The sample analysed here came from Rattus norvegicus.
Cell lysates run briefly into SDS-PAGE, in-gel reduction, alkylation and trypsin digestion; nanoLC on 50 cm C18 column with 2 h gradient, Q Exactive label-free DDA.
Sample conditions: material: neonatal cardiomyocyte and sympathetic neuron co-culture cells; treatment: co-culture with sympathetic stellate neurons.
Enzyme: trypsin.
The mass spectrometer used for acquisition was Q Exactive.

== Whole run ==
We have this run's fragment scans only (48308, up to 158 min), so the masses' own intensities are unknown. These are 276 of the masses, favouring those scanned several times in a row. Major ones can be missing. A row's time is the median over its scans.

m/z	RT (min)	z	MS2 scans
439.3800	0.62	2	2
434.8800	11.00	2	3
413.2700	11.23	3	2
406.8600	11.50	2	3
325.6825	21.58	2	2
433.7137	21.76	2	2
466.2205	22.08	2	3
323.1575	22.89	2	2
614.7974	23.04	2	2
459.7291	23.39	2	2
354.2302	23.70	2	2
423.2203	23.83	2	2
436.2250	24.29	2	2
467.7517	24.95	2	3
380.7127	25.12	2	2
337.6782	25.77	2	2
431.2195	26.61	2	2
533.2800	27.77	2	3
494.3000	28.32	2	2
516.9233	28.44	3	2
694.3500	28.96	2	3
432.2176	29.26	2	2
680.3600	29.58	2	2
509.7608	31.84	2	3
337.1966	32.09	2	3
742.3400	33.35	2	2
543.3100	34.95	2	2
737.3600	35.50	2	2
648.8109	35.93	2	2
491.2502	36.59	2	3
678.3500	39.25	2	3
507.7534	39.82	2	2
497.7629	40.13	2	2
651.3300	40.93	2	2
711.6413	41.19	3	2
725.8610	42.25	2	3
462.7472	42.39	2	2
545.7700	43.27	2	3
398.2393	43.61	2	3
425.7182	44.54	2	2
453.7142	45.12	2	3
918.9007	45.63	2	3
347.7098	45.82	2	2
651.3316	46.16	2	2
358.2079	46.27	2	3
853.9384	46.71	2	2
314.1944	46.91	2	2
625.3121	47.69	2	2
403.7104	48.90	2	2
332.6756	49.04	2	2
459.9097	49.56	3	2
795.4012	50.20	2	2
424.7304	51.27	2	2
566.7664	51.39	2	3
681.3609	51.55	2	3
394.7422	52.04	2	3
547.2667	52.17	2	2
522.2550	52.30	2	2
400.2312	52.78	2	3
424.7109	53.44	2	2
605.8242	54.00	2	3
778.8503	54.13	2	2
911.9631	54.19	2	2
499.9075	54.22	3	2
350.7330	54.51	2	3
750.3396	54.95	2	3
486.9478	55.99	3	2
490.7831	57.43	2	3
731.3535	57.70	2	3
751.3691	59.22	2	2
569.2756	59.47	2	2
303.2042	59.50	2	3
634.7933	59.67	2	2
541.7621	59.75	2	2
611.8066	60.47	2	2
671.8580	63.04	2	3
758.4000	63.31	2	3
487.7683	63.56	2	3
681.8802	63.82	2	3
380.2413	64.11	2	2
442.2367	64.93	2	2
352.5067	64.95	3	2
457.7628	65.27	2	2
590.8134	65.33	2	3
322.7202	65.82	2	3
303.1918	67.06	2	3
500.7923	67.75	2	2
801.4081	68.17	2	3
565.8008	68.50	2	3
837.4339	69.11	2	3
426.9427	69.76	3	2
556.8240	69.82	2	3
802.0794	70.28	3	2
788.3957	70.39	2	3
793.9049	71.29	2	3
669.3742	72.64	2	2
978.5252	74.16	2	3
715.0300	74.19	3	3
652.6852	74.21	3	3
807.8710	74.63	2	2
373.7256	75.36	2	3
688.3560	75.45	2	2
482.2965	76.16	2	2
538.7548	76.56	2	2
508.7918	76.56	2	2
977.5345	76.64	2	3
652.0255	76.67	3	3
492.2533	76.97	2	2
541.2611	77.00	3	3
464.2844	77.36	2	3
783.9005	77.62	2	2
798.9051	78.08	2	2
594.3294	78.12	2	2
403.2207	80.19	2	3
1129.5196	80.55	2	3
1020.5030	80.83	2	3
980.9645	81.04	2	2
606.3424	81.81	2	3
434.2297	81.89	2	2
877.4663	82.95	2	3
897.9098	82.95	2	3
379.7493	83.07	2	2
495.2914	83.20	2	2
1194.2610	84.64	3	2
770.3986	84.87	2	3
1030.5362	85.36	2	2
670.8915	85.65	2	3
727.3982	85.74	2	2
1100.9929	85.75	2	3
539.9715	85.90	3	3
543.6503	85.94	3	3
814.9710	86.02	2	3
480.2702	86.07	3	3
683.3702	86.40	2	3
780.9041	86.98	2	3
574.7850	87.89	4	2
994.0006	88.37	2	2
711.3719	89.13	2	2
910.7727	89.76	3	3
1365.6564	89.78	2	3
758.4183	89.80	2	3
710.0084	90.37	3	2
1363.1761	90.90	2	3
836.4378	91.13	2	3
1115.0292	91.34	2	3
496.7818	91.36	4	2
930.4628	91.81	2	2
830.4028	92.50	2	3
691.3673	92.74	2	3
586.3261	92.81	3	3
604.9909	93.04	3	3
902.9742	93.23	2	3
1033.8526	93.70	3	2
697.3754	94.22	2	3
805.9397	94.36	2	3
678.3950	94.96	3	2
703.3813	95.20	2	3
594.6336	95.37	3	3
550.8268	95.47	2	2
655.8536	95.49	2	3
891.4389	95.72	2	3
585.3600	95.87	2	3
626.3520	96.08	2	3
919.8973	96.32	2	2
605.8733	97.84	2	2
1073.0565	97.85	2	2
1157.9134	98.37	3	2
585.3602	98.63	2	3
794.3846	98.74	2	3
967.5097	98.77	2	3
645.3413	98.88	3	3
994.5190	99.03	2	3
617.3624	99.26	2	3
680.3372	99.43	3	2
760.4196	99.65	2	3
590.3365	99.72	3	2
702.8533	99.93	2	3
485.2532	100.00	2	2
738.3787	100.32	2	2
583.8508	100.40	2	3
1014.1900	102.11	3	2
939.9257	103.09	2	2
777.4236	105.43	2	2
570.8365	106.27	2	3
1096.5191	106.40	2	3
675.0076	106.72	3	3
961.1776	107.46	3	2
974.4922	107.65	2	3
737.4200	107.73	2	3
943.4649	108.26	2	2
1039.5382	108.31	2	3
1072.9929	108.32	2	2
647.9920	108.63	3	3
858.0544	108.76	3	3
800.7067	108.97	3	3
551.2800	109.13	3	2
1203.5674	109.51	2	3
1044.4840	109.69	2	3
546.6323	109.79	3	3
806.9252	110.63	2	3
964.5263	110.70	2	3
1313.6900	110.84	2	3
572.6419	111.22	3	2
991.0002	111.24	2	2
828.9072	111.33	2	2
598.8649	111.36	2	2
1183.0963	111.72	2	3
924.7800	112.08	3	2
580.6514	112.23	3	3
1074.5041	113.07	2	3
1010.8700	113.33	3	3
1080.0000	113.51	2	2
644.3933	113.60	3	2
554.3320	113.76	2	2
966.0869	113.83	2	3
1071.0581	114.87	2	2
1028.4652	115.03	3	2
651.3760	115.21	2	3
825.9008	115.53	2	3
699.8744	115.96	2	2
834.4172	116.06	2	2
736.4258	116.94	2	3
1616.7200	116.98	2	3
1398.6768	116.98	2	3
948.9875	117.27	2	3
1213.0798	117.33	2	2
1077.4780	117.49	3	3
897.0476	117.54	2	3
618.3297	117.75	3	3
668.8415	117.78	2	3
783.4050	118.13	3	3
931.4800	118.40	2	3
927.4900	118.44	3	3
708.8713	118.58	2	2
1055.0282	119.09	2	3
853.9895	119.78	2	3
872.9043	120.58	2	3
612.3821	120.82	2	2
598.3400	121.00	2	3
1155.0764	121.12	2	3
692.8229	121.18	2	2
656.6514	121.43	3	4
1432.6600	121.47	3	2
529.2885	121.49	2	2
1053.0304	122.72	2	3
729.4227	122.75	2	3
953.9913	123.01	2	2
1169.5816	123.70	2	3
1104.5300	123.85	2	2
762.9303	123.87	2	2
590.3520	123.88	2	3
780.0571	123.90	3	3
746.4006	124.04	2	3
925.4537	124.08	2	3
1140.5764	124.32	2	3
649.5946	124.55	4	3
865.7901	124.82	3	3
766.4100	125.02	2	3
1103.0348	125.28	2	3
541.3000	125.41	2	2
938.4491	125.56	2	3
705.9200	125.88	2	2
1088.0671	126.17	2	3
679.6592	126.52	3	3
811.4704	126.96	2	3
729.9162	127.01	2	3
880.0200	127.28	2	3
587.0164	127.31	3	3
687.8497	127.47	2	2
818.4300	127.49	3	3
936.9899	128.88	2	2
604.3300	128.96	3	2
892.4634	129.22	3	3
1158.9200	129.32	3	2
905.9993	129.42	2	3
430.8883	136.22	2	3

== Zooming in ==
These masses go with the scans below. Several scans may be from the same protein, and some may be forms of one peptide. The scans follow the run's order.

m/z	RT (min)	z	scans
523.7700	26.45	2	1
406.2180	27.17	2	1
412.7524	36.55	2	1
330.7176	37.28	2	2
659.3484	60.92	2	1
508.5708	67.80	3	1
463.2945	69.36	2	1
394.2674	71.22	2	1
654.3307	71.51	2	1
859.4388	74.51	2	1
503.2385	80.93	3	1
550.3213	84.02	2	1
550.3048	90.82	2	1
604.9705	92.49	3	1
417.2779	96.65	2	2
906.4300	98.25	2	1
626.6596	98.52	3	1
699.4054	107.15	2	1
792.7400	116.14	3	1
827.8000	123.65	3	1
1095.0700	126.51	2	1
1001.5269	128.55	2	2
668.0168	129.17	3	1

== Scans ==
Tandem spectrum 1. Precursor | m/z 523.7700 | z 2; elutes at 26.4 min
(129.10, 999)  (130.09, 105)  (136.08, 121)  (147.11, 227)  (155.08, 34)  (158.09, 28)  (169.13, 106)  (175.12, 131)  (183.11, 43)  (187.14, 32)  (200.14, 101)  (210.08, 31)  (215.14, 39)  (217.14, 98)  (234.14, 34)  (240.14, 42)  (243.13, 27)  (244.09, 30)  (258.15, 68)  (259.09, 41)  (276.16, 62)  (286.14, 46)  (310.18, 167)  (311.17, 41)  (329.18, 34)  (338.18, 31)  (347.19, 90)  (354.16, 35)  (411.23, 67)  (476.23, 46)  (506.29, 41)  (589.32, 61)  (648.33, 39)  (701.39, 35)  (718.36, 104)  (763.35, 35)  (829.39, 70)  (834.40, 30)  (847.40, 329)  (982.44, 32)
Marked peaks: y1-H2O at 129.10 | y1-NH3 at 130.09 | y1 at 147.11 | b2-NH3 at 183.11 | b2 at 200.14 | y2-H2O at 258.15 | y2 at 276.16 | b3-H2O at 311.17 | b3 at 329.18 | y3 at 347.19 | y4 at 476.23 | y5 at 589.32 | y6 at 718.36 | y7-H2O at 829.39 | y7 at 847.40
Peptide call: AKEELEAEK
Estimated confidence: very strong

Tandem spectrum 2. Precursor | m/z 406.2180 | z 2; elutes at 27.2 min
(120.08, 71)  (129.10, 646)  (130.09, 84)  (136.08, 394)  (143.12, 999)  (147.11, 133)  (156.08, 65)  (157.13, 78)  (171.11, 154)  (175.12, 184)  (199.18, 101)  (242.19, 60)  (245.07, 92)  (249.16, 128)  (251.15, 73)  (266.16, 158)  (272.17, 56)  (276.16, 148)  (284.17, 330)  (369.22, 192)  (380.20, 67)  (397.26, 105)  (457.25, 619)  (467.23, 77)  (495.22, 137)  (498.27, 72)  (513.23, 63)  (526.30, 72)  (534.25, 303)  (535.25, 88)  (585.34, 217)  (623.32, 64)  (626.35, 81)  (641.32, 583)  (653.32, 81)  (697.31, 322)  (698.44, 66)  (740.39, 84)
Marked peaks: y1-H2O at 129.10 | y1-NH3 at 130.09 | a2 at 143.12 | y1 at 147.11 | b2 at 171.11 | y2-H2O at 266.16 | y2 at 284.17 | y3 at 397.26 | y4 at 526.30 | y5-H2O at 623.32 | y5 at 641.32 | y6 at 740.39
Peptide call: AVDELHK
Estimated confidence: very strong

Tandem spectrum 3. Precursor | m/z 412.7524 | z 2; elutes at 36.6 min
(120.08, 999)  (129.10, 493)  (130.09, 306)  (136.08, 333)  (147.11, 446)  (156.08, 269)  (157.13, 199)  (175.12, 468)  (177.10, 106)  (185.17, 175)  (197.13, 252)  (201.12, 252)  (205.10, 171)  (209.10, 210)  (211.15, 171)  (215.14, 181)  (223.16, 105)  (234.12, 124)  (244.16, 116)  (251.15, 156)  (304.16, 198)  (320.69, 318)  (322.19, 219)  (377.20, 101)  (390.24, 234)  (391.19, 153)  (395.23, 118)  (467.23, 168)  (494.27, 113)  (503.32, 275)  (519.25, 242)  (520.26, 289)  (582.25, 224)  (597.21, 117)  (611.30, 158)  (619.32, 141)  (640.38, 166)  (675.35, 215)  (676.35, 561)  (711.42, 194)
Marked peaks: y1-H2O at 129.10 | y1-NH3 at 130.09 | y1 at 147.11 | a2 at 157.13 | y6++ at 320.69 | b3 at 322.19 | y4 at 390.24 | y5 at 503.32 | y6 at 640.38 | y7 at 711.42
Peptide call: IAHLSGVK
Estimated confidence: very strong

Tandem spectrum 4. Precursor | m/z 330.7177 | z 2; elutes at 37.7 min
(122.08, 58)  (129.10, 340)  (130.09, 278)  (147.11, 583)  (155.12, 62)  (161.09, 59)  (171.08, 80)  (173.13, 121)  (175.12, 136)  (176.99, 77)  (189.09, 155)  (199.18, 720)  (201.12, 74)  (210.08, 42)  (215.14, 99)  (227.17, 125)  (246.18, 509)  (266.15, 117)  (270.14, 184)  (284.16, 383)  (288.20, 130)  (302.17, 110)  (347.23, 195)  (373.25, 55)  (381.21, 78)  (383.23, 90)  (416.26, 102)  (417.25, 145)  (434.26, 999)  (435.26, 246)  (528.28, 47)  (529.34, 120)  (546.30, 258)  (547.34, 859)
Marked peaks: no assignments
Peptide call: unknown

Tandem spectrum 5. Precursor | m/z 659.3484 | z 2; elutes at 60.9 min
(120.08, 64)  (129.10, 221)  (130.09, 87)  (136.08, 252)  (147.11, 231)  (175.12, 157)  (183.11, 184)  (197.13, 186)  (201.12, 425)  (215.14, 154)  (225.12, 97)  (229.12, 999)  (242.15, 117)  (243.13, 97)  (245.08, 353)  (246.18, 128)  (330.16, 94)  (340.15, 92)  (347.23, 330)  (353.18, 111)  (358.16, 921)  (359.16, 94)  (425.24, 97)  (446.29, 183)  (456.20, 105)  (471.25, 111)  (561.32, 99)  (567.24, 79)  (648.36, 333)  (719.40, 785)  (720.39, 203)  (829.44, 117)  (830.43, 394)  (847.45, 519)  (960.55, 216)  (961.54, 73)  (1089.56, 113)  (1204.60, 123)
Marked peaks: y1-H2O at 129.10 | y1-NH3 at 130.09 | y1 at 147.11 | a2 at 201.12 | internal EL-CO at 215.14 | internal EL-H2O at 225.12 | b2 at 229.12 | internal LQ at 242.15 | internal EL at 243.13 | internal DE at 245.08 | y2 at 246.18 | a3 at 330.16 | b3-H2O at 340.15 | y3 at 347.23 | b3 at 358.16 | y4 at 446.29 | b4 at 471.25 | y5 at 561.32 | y6 at 648.36 | y7 at 719.40 | y8-H2O at 829.44 | y8-NH3 at 830.43 | y8 at 847.45 | y9 at 960.55 | y10 at 1089.56 | y11 at 1204.60
Peptide call: LDELQASDVTVK
Estimated confidence: very strong

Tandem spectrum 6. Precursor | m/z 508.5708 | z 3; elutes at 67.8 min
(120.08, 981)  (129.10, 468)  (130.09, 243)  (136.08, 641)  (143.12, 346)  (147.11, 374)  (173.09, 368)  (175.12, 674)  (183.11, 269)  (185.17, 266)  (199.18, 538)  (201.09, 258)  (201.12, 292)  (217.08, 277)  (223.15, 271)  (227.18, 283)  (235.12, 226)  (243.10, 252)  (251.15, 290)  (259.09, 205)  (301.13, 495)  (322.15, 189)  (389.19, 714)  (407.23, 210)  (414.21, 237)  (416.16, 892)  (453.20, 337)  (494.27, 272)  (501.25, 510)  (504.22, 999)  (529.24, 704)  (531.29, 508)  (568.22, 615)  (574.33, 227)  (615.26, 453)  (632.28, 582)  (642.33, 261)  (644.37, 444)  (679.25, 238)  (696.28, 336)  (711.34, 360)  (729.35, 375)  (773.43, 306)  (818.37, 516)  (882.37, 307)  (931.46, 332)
Marked peaks: immonium Y at 136.08 | y1 at 175.12 | a2 at 201.12 | y2 at 322.15 | y3-CH4SO at 389.19 | internal YHI at 414.21 | internal DYH at 416.16 | y3 at 453.20 | a4 at 501.25 | y4-CH4SO at 504.22 | b4 at 529.24 | y4 at 568.22 | y5-CH4SO at 632.28 | b5 at 642.33 | y5-NH3 at 679.25 | y5 at 696.28 | b6-H2O at 711.34 | b6 at 729.35 | y7 at 882.37 | y8-CH4SO at 931.46
Peptide call: LDYHISVQDMM(ox)R
Estimated confidence: moderate
Also possible: LDYHISVQDM(ox)MR (very weak)
Too few site-determining ions to place the modification firmly.

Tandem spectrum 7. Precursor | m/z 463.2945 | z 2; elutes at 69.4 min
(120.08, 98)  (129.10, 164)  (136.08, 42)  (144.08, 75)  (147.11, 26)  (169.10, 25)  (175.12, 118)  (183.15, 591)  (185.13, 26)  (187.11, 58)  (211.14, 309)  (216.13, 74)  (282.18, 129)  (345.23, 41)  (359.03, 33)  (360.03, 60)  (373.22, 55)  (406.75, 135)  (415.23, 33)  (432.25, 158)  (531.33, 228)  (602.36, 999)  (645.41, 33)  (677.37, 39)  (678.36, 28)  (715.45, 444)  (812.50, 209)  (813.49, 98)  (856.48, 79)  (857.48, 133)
Marked peaks: internal VS-H2O at 169.10 | y1 at 175.12 | a2 at 183.15 | internal IA at 185.13 | internal VS at 187.11 | b2 at 211.14 | internal PIA at 282.18 | y3 at 345.23 | y8++ at 406.75 | y4-NH3 at 415.23 | y4 at 432.25 | y5 at 531.33 | y6 at 602.36 | y7 at 715.45 | y8 at 812.50
Peptide call: IPIAVSGIR
Estimated confidence: very strong

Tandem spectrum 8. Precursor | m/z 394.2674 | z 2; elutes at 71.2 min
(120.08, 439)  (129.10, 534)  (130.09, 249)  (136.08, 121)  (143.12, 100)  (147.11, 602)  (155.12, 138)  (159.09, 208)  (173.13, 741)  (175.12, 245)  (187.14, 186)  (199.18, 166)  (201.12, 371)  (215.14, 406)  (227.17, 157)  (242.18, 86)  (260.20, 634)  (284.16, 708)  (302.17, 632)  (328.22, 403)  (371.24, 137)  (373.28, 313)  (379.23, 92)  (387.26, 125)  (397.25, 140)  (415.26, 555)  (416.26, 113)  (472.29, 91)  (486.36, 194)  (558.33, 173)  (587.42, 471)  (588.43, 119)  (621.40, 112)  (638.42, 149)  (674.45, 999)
Marked peaks: y1-H2O at 129.10 | y1-NH3 at 130.09 | y1 at 147.11 | a2 at 173.13 | internal TL-CO at 187.14 | internal LL-CO at 199.18 | b2 at 201.12 | internal TL at 215.14 | internal LL at 227.17 | y2 at 260.20 | b3-H2O at 284.16 | b3 at 302.17 | y3 at 373.28 | a4 at 387.26 | b4-H2O at 397.25 | b4 at 415.26 | y4 at 486.36 | y5 at 587.42 | y6 at 674.45
Peptide call: LSTLLIK
Estimated confidence: very strong

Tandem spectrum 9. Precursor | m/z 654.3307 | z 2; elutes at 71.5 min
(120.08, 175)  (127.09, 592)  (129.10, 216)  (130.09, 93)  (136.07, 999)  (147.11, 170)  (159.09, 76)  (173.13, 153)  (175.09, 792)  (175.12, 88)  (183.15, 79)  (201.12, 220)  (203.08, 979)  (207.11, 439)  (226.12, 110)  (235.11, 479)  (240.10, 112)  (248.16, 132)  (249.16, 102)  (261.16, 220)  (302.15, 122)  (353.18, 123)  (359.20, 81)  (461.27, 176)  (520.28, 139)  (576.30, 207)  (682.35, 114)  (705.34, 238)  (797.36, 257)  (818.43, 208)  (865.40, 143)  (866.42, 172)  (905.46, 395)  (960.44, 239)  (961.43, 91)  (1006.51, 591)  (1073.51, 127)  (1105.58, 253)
Marked peaks: y1-H2O at 129.10 | y1-NH3 at 130.09 | y1 at 147.11 | internal VT-CO at 173.13 | a2 at 175.09 | internal VT at 201.12 | b2 at 203.08 | y2 at 261.16 | b3 at 302.15 | y6++ at 353.18 | y4 at 461.27 | y5 at 576.30 | y6 at 705.34 | y7 at 818.43 | y8 at 905.46 | y9 at 1006.51 | y10 at 1105.58
Peptide call: AMVTSLEDSLNK
Estimated confidence: very strong

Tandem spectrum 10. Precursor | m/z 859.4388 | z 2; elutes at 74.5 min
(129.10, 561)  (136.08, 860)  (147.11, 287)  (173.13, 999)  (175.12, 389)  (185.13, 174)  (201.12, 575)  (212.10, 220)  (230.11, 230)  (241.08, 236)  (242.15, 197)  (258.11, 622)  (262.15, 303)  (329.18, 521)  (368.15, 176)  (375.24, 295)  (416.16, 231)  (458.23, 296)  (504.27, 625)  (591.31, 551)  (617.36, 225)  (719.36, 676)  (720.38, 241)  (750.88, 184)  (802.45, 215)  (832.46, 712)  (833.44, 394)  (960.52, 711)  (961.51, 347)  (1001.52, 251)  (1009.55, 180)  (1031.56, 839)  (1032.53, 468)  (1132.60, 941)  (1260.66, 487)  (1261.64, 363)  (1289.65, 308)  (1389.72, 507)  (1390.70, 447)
Marked peaks: a2 at 173.13 | y1 at 175.12 | b2 at 201.12 | internal QT-H2O at 212.10 | internal QT at 230.11 | internal LQ at 242.15 | internal QE at 258.11 | y2 at 262.15 | b3 at 329.18 | y3 at 375.24 | b4 at 458.23 | y4 at 504.27 | y5 at 591.31 | y6 at 719.36 | y13-NH3++ at 750.88 | y7 at 832.46 | y8 at 960.52 | y9 at 1031.56 | y10 at 1132.60 | y11 at 1260.66 | y12 at 1389.72
Peptide call: SLQEQTAQLQSELSR
Estimated confidence: very strong

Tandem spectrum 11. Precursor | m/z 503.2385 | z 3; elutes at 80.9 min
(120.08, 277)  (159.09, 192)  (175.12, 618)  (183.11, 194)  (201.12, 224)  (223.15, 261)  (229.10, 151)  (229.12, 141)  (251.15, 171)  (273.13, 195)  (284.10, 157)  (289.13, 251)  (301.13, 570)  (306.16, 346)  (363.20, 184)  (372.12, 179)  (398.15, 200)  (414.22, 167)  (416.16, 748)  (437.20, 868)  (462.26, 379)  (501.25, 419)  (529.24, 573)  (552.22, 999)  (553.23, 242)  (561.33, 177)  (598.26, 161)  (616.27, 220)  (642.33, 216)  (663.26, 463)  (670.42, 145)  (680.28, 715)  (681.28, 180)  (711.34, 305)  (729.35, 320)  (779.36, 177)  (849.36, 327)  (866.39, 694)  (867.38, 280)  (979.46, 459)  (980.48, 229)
Marked peaks: y1 at 175.12 | a2 at 201.12 | internal HI-CO at 223.15 | b2 at 229.12 | internal HI at 251.15 | internal YH-CO at 273.13 | y2-NH3 at 289.13 | internal YH at 301.13 | y2 at 306.16 | internal YHI at 414.22 | internal DYH at 416.16 | y3 at 437.20 | b4 at 529.24 | y4 at 552.22 | b5 at 642.33 | y5-NH3 at 663.26 | y5 at 680.28 | b6-H2O at 711.34 | b6 at 729.35 | y6 at 779.36 | y7-NH3 at 849.36 | y7 at 866.39 | y8 at 979.46
Peptide call: LDYHISVQDMMR
Estimated confidence: very strong

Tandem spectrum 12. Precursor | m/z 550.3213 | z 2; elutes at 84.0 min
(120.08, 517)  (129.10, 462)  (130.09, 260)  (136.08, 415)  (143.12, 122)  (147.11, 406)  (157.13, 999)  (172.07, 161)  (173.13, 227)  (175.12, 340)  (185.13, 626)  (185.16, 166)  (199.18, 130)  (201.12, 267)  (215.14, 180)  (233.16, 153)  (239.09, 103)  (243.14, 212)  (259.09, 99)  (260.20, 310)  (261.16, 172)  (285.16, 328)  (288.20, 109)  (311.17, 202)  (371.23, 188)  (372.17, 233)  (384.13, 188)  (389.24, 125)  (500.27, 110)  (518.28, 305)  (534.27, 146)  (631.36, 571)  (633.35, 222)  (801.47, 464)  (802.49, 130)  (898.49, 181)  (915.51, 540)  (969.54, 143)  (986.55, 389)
Marked peaks: y1-H2O at 129.10 | y1-NH3 at 130.09 | y1 at 147.11 | a2 at 157.13 | internal NG at 172.07 | b2 at 185.13 | internal LE-CO at 215.14 | internal LE at 243.14 | internal EE at 259.09 | y2 at 260.20 | internal NGL at 285.16 | y3-H2O at 371.23 | y3 at 389.24 | y4-H2O at 500.27 | y4 at 518.28 | y5 at 631.36 | y7 at 801.47 | y8-NH3 at 898.49 | y8 at 915.51 | y9-NH3 at 969.54 | y9 at 986.55
Peptide call: LANGLLEELK
Estimated confidence: very strong

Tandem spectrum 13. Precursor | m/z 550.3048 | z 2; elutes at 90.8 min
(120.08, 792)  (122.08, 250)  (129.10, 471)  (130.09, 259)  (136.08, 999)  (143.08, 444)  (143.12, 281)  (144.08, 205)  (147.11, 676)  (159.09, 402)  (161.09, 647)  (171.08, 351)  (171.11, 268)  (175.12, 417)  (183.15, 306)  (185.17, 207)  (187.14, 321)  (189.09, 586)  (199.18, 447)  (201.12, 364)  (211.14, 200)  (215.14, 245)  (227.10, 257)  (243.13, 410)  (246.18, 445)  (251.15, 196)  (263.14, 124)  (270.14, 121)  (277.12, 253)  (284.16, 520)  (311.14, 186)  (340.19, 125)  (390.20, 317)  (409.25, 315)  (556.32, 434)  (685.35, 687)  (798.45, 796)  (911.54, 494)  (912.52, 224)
Marked peaks: immonium F at 120.08 | y1-H2O at 129.10 | y1-NH3 at 130.09 | immonium Y at 136.08 | y1 at 147.11 | a2 at 161.09 | b2-H2O at 171.08 | internal TL-CO at 187.14 | b2 at 189.09 | internal TL at 215.14 | internal LE at 243.13 | y2 at 246.18 | internal YV at 263.14 | y4-NH3++ at 270.14 | b3-H2O at 284.16 | internal FY at 311.14 | internal LEF at 390.20 | y3 at 409.25 | y4 at 556.32 | y5 at 685.35 | y6 at 798.45 | y7 at 911.54
Peptide call: STLLEFYVK
Estimated confidence: very strong

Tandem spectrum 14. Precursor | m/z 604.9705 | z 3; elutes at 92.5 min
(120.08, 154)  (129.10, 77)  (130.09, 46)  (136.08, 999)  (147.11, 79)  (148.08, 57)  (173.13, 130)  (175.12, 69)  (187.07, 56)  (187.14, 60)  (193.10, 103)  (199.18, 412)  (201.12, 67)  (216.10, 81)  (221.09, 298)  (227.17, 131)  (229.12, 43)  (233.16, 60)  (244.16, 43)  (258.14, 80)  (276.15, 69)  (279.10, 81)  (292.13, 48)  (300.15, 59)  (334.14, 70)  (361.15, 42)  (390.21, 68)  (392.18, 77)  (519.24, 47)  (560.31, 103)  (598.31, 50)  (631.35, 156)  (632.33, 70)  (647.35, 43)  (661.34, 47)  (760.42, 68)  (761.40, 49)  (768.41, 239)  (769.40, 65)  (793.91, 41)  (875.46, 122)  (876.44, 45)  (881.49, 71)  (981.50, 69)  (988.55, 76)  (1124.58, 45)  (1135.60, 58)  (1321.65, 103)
Marked peaks: immonium F at 120.08 | y1-H2O at 129.10 | y1-NH3 at 130.09 | immonium Y at 136.08 | y1 at 147.11 | internal SI-CO at 173.13 | internal GE at 187.07 | a2 at 193.10 | internal SI at 201.12 | internal GAS at 216.10 | b2 at 221.09 | internal ID at 229.12 | y2-H2O at 258.14 | y2 at 276.15 | b3 at 292.13 | internal IGE at 300.15 | internal GEF at 334.14 | b4-H2O at 361.15 | y4 at 519.24 | y5 at 632.33 | y11++ at 661.34 | y6 at 760.42 | y13++ at 761.40 | y7 at 875.46 | y8 at 988.55 | y9 at 1135.60 | y11 at 1321.65
Peptide call: YGASIGEFIDKLNEEK
Estimated confidence: very strong
Likely co-fragmented peptide: LLYDLADQLHAAVGASR (3+, m/z 604.99): y1 at 175.12 | b2 at 227.17 | y4 at 390.21 | y7 at 631.35 | y8 at 768.41 | y11 at 1124.58

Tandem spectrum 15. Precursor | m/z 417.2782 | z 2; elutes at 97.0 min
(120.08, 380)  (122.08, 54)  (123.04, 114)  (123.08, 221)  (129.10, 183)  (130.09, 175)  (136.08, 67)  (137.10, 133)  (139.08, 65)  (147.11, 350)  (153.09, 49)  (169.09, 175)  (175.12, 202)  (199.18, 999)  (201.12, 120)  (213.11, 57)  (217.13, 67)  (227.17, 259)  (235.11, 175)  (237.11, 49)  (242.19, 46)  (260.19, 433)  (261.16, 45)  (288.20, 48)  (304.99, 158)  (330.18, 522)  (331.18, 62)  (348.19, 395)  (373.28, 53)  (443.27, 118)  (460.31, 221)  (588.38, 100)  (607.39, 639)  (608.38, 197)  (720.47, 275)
Marked peaks: immonium F at 120.08 | y1-H2O at 129.10 | y1-NH3 at 130.09 | y1 at 147.11 | a2 at 199.18 | internal SI at 201.12 | b2 at 227.17 | internal FS at 235.11 | y2-H2O at 242.19 | y2 at 260.19 | internal LF at 261.16 | internal LFS-H2O at 330.18 | internal LFS at 348.19 | y3 at 373.28 | b4-H2O at 443.27 | y4 at 460.31 | y5 at 607.39 | y6 at 720.47
Peptide call: LLFSIIK
Estimated confidence: strong

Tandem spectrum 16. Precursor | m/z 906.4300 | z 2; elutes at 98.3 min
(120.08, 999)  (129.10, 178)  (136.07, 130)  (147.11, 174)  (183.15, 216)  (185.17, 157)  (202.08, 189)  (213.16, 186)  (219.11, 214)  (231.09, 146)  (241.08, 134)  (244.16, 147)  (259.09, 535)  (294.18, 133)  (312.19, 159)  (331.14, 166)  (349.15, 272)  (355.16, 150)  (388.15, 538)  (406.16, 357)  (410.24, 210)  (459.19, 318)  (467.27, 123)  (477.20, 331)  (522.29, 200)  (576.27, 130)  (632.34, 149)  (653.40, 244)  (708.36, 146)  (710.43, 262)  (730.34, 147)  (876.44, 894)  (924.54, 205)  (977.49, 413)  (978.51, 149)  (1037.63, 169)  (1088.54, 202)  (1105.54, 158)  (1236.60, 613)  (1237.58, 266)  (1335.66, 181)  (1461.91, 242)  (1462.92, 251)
Marked peaks: immonium F at 120.08 | y1-H2O at 129.10 | y1 at 147.11 | internal FA at 219.11 | a2 at 231.09 | b2-H2O at 241.08 | b2 at 259.09 | internal PAGE at 355.16 | b3-H2O at 388.15 | b3 at 406.16 | b4-H2O at 459.19 | b4 at 477.20 | y4 at 522.29 | b5 at 576.27 | y6 at 708.36 | y8 at 876.44 | y9 at 977.49 | y10-NH3 at 1088.54 | y10 at 1105.54 | y11 at 1236.60 | y12 at 1335.66
Peptide call: EEFAVMQTPAGELFDK
Estimated confidence: very strong

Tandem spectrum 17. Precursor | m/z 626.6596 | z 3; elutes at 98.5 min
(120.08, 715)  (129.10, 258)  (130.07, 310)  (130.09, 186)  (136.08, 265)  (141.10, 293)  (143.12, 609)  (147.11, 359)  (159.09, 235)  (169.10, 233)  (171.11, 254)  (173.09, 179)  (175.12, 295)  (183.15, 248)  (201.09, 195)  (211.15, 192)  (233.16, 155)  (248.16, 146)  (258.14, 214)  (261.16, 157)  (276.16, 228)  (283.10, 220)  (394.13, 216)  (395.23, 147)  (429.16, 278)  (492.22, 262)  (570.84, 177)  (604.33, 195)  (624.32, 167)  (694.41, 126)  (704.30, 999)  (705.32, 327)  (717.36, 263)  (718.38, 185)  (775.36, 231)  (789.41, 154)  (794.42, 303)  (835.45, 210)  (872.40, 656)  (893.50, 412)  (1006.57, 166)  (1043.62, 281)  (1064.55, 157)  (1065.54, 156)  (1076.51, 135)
Marked peaks: y1-H2O at 129.10 | y2-NH3++ at 130.07 | y1-NH3 at 130.09 | internal PA-CO at 141.10 | a2 at 143.12 | y1 at 147.11 | internal PA at 169.10 | b2 at 171.11 | internal LP-CO at 183.15 | internal LP at 211.15 | y2-H2O at 258.14 | y2 at 276.16 | internal PDTD at 429.16 | y4 at 492.22 | y6 at 704.30 | y7 at 775.36 | b7 at 794.42 | y8 at 872.40 | b8 at 893.50 | b9 at 1006.57
Peptide call: GLMELHLVLPAPDTDEK
Estimated confidence: very strong

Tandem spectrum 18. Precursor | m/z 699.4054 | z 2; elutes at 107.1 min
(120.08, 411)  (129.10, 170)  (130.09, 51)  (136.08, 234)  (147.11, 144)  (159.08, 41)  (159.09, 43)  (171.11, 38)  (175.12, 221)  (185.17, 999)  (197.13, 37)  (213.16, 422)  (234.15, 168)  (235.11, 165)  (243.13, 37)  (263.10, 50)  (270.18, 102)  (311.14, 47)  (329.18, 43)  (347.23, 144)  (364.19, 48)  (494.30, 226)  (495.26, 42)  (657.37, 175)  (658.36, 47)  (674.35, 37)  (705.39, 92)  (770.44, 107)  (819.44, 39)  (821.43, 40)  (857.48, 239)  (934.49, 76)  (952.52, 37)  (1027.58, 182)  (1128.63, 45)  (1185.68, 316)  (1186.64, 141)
Marked peaks: immonium F at 120.08 | y1-H2O at 129.10 | y1-NH3 at 130.09 | immonium Y at 136.08 | y1 at 147.11 | internal GT at 159.08 | internal LG at 171.11 | a2 at 185.17 | b2 at 213.16 | y2 at 234.15 | b3 at 270.18 | internal YF at 311.14 | internal LGTG at 329.18 | y3 at 347.23 | internal SLY at 364.19 | y4 at 494.30 | y5 at 657.37 | y6 at 770.44 | y7 at 857.48 | y9 at 1027.58 | y10 at 1128.63
Peptide call: VLGTGLSLYFLSK
Estimated confidence: very strong

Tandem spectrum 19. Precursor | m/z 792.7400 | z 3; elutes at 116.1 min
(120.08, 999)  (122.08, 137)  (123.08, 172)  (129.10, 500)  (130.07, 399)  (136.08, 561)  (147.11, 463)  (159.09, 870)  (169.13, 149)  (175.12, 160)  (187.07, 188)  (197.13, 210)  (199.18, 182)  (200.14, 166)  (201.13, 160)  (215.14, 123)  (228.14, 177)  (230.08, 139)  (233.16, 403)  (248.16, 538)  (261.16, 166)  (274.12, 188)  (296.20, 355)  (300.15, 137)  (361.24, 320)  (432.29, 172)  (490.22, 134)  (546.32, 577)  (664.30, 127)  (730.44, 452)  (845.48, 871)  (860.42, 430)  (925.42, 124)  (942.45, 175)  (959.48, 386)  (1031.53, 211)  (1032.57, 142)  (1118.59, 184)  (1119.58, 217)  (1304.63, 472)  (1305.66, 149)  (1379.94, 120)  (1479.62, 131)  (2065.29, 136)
Marked peaks: immonium F at 120.08 | y1-H2O at 129.10 | y1 at 147.11 | immonium W at 159.09 | internal PV-CO at 169.13 | internal GE at 187.07 | internal PV at 197.13 | internal LN-CO at 200.14 | internal IT at 215.14 | internal LN at 228.14 | internal ND at 230.08 | a2 at 233.16 | y2 at 248.16 | b2 at 261.16 | internal SW at 274.12 | internal PVV at 296.20 | internal LGE at 300.15 | y3 at 361.24 | y4 at 432.29 | b4 at 490.22 | y5 at 546.32 | b6 at 664.30 | y7 at 730.44 | y8 at 845.48 | b8 at 860.42 | b9-NH3 at 942.45 | b9 at 959.48 | y10 at 1118.59 | y10 13C at 1119.58 | y12 at 1304.63
Peptide call: LFNDSSPVVLGESWDALNAITK
Estimated confidence: very strong

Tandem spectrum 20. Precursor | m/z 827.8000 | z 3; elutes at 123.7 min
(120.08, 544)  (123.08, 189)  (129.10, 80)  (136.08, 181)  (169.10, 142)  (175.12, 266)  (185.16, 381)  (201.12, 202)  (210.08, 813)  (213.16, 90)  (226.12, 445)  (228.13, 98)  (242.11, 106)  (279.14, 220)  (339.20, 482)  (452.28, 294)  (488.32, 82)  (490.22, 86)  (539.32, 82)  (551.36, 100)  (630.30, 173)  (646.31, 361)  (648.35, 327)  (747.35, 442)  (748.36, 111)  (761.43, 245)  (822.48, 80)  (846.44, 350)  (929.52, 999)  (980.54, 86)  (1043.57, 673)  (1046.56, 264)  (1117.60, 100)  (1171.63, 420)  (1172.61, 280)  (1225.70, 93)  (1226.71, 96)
Marked peaks: y1 at 175.12 | a2 at 185.16 | b2 at 213.16 | internal LPQ at 339.20 | internal LPQL at 452.28 | y4 at 488.32 | internal PQLIS at 539.32 | b5 at 551.36 | y5 at 648.35 | y6 at 761.43 | y8 at 929.52 | y9 at 1043.57 | y10 at 1171.63
Peptide call: VLPQLISSITASVQNPALC(cam)LVTR isolated at M+1
Estimated confidence: strong

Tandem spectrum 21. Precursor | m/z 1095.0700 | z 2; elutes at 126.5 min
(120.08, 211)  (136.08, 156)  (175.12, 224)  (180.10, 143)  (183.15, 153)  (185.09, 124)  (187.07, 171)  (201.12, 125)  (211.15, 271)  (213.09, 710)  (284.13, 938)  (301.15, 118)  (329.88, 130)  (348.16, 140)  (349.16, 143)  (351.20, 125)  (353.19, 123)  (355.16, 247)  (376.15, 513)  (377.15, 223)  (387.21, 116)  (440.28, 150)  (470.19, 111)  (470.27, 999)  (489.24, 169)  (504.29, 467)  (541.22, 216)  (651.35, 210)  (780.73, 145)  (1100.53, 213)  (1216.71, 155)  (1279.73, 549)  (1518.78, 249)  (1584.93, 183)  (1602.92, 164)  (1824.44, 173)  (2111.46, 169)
Marked peaks: immonium F at 120.08 | b2 at 187.07 | b3 at 284.13 | internal PDAA at 355.16 | internal APAF at 387.21 | b5 at 470.19 | y4 at 504.29 | b6 at 541.22 | y5 at 651.35 | y11 at 1279.73
Peptide call: GEPDAAPLSAPAFSLIFPM(ox)LK isolated at M+1
Estimated confidence: moderate
Also possible: GEPDAAPLSAPAFSLIFP(ox)MLK isolated at M+1 (very weak)
Too few site-determining ions to place the modification firmly.

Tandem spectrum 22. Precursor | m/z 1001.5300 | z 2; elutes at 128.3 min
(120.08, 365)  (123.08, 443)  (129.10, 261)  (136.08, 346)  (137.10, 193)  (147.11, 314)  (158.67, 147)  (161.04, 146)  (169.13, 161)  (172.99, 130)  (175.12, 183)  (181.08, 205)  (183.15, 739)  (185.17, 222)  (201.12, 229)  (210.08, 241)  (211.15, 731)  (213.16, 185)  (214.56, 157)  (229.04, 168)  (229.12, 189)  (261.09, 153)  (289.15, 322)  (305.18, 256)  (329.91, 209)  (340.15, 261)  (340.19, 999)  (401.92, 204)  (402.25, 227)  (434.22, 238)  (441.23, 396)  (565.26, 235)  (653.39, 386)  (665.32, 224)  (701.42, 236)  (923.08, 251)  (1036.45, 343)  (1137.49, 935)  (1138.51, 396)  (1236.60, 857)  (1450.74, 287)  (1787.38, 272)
Marked peaks: y1-H2O at 129.10 | y1 at 147.11 | a2 at 185.17 | b2 at 213.16 | y3 at 305.18 | internal PLE at 340.19 | y4 at 434.22 | y5 at 565.26 | b6 at 653.39 | y10 at 1036.45 | y11 at 1137.49 | y12 at 1236.60 | y14 at 1450.74
Peptide call: VLPLETLVTDAGEVMETGK
Estimated confidence: strong

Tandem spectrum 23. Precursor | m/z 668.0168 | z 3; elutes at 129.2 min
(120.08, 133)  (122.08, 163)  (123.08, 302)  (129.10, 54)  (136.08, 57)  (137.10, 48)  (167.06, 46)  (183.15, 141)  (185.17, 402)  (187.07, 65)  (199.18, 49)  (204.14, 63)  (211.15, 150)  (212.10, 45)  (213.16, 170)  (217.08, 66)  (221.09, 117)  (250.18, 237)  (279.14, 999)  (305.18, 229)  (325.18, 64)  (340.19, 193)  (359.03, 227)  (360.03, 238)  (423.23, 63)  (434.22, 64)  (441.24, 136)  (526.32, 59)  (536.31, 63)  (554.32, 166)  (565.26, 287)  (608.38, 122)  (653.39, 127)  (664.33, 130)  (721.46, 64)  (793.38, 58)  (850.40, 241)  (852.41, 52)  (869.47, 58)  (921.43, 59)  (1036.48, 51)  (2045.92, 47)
Same neutral mass as scan 22, in a different charge state. The peaks in common include that scan's b2, b6, y3, y4 and y5.
Marked peaks: y1-H2O at 129.10 | a2 at 185.17 | y2 at 204.14 | b2 at 213.16 | y3 at 305.18 | internal PLE at 340.19 | y4 at 434.22 | internal PLETL at 554.32 | y5 at 565.26 | b6 at 653.39 | y6 at 664.33 | y7 at 793.38 | y8 at 850.40 | y9 at 921.43
Peptide call: VLPLETLVTDAGEVMETGK
Estimated confidence: very strong

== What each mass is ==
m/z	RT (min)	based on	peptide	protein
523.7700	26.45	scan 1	AKEELEAEK	Tpr
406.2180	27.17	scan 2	AVDELHK	Tpr
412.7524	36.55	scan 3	IAHLSGVK	Tpr
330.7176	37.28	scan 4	no label	-
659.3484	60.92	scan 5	LDELQASDVTVK	Tpr
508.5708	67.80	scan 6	LDYHISVQDMM(ox)R (site uncertain)	Atp5pb
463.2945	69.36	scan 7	IPIAVSGIR	Gcn1
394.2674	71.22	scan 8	LSTLLIK	Gcn1
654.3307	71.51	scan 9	AMVTSLEDSLNK	Tpr
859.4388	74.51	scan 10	SLQEQTAQLQSELSR	Tpr
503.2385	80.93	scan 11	LDYHISVQDMMR	Atp5pb
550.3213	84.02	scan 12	LANGLLEELK	Gcn1
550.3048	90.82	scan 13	STLLEFYVK	Gcn1
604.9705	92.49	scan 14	YGASIGEFIDKLNEEK	Atp5pb
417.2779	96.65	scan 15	LLFSIIK	Slc33a1
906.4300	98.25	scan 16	EEFAVMQTPAGELFDK	Gcn1
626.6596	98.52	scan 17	GLMELHLVLPAPDTDEK	Gcn1
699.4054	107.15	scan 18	VLGTGLSLYFLSK	Atp5pb
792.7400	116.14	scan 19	LFNDSSPVVLGESWDALNAITK	Gcn1
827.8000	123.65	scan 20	VLPQLISSITASVQNPALC(cam)LVTR isolated at M+1	Gcn1
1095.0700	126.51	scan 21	GEPDAAPLSAPAFSLIFPM(ox)LK isolated at M+1 (site uncertain)	Gcn1
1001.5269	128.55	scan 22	VLPLETLVTDAGEVMETGK	Gcn1
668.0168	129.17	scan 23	VLPLETLVTDAGEVMETGK	Gcn1

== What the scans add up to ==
- Scans 1, 2, 3, 5, 9 and 10: 6 peptides of Nucleoprotein TPR (Tpr, F1MA98). These scans cover residues 116-124, 166-177, 306-312, 967-978, 1512-1526 and 1563-1570 of its 2360 residues.
- Scans 6, 11, 14 and 18: 3 peptides of ATP synthase peripheral stalk subunit b, mitochondrial (Atp5pb, P19511). These scans cover residues 78-90, 116-131 and 197-208 of its 256 residues.
- Scans 7, 8, 12, 13, 16, 17, 19, 20, 21, 22 and 23: 10 peptides of Stalled ribosome sensor GCN1 (Gcn1, F1LRI5). These scans cover residues 221-229, 600-609, 617-635, 738-776, 966-986, 1105-1121, 2200-2221, 2522-2530 and 2551-2557 of its 2671 residues.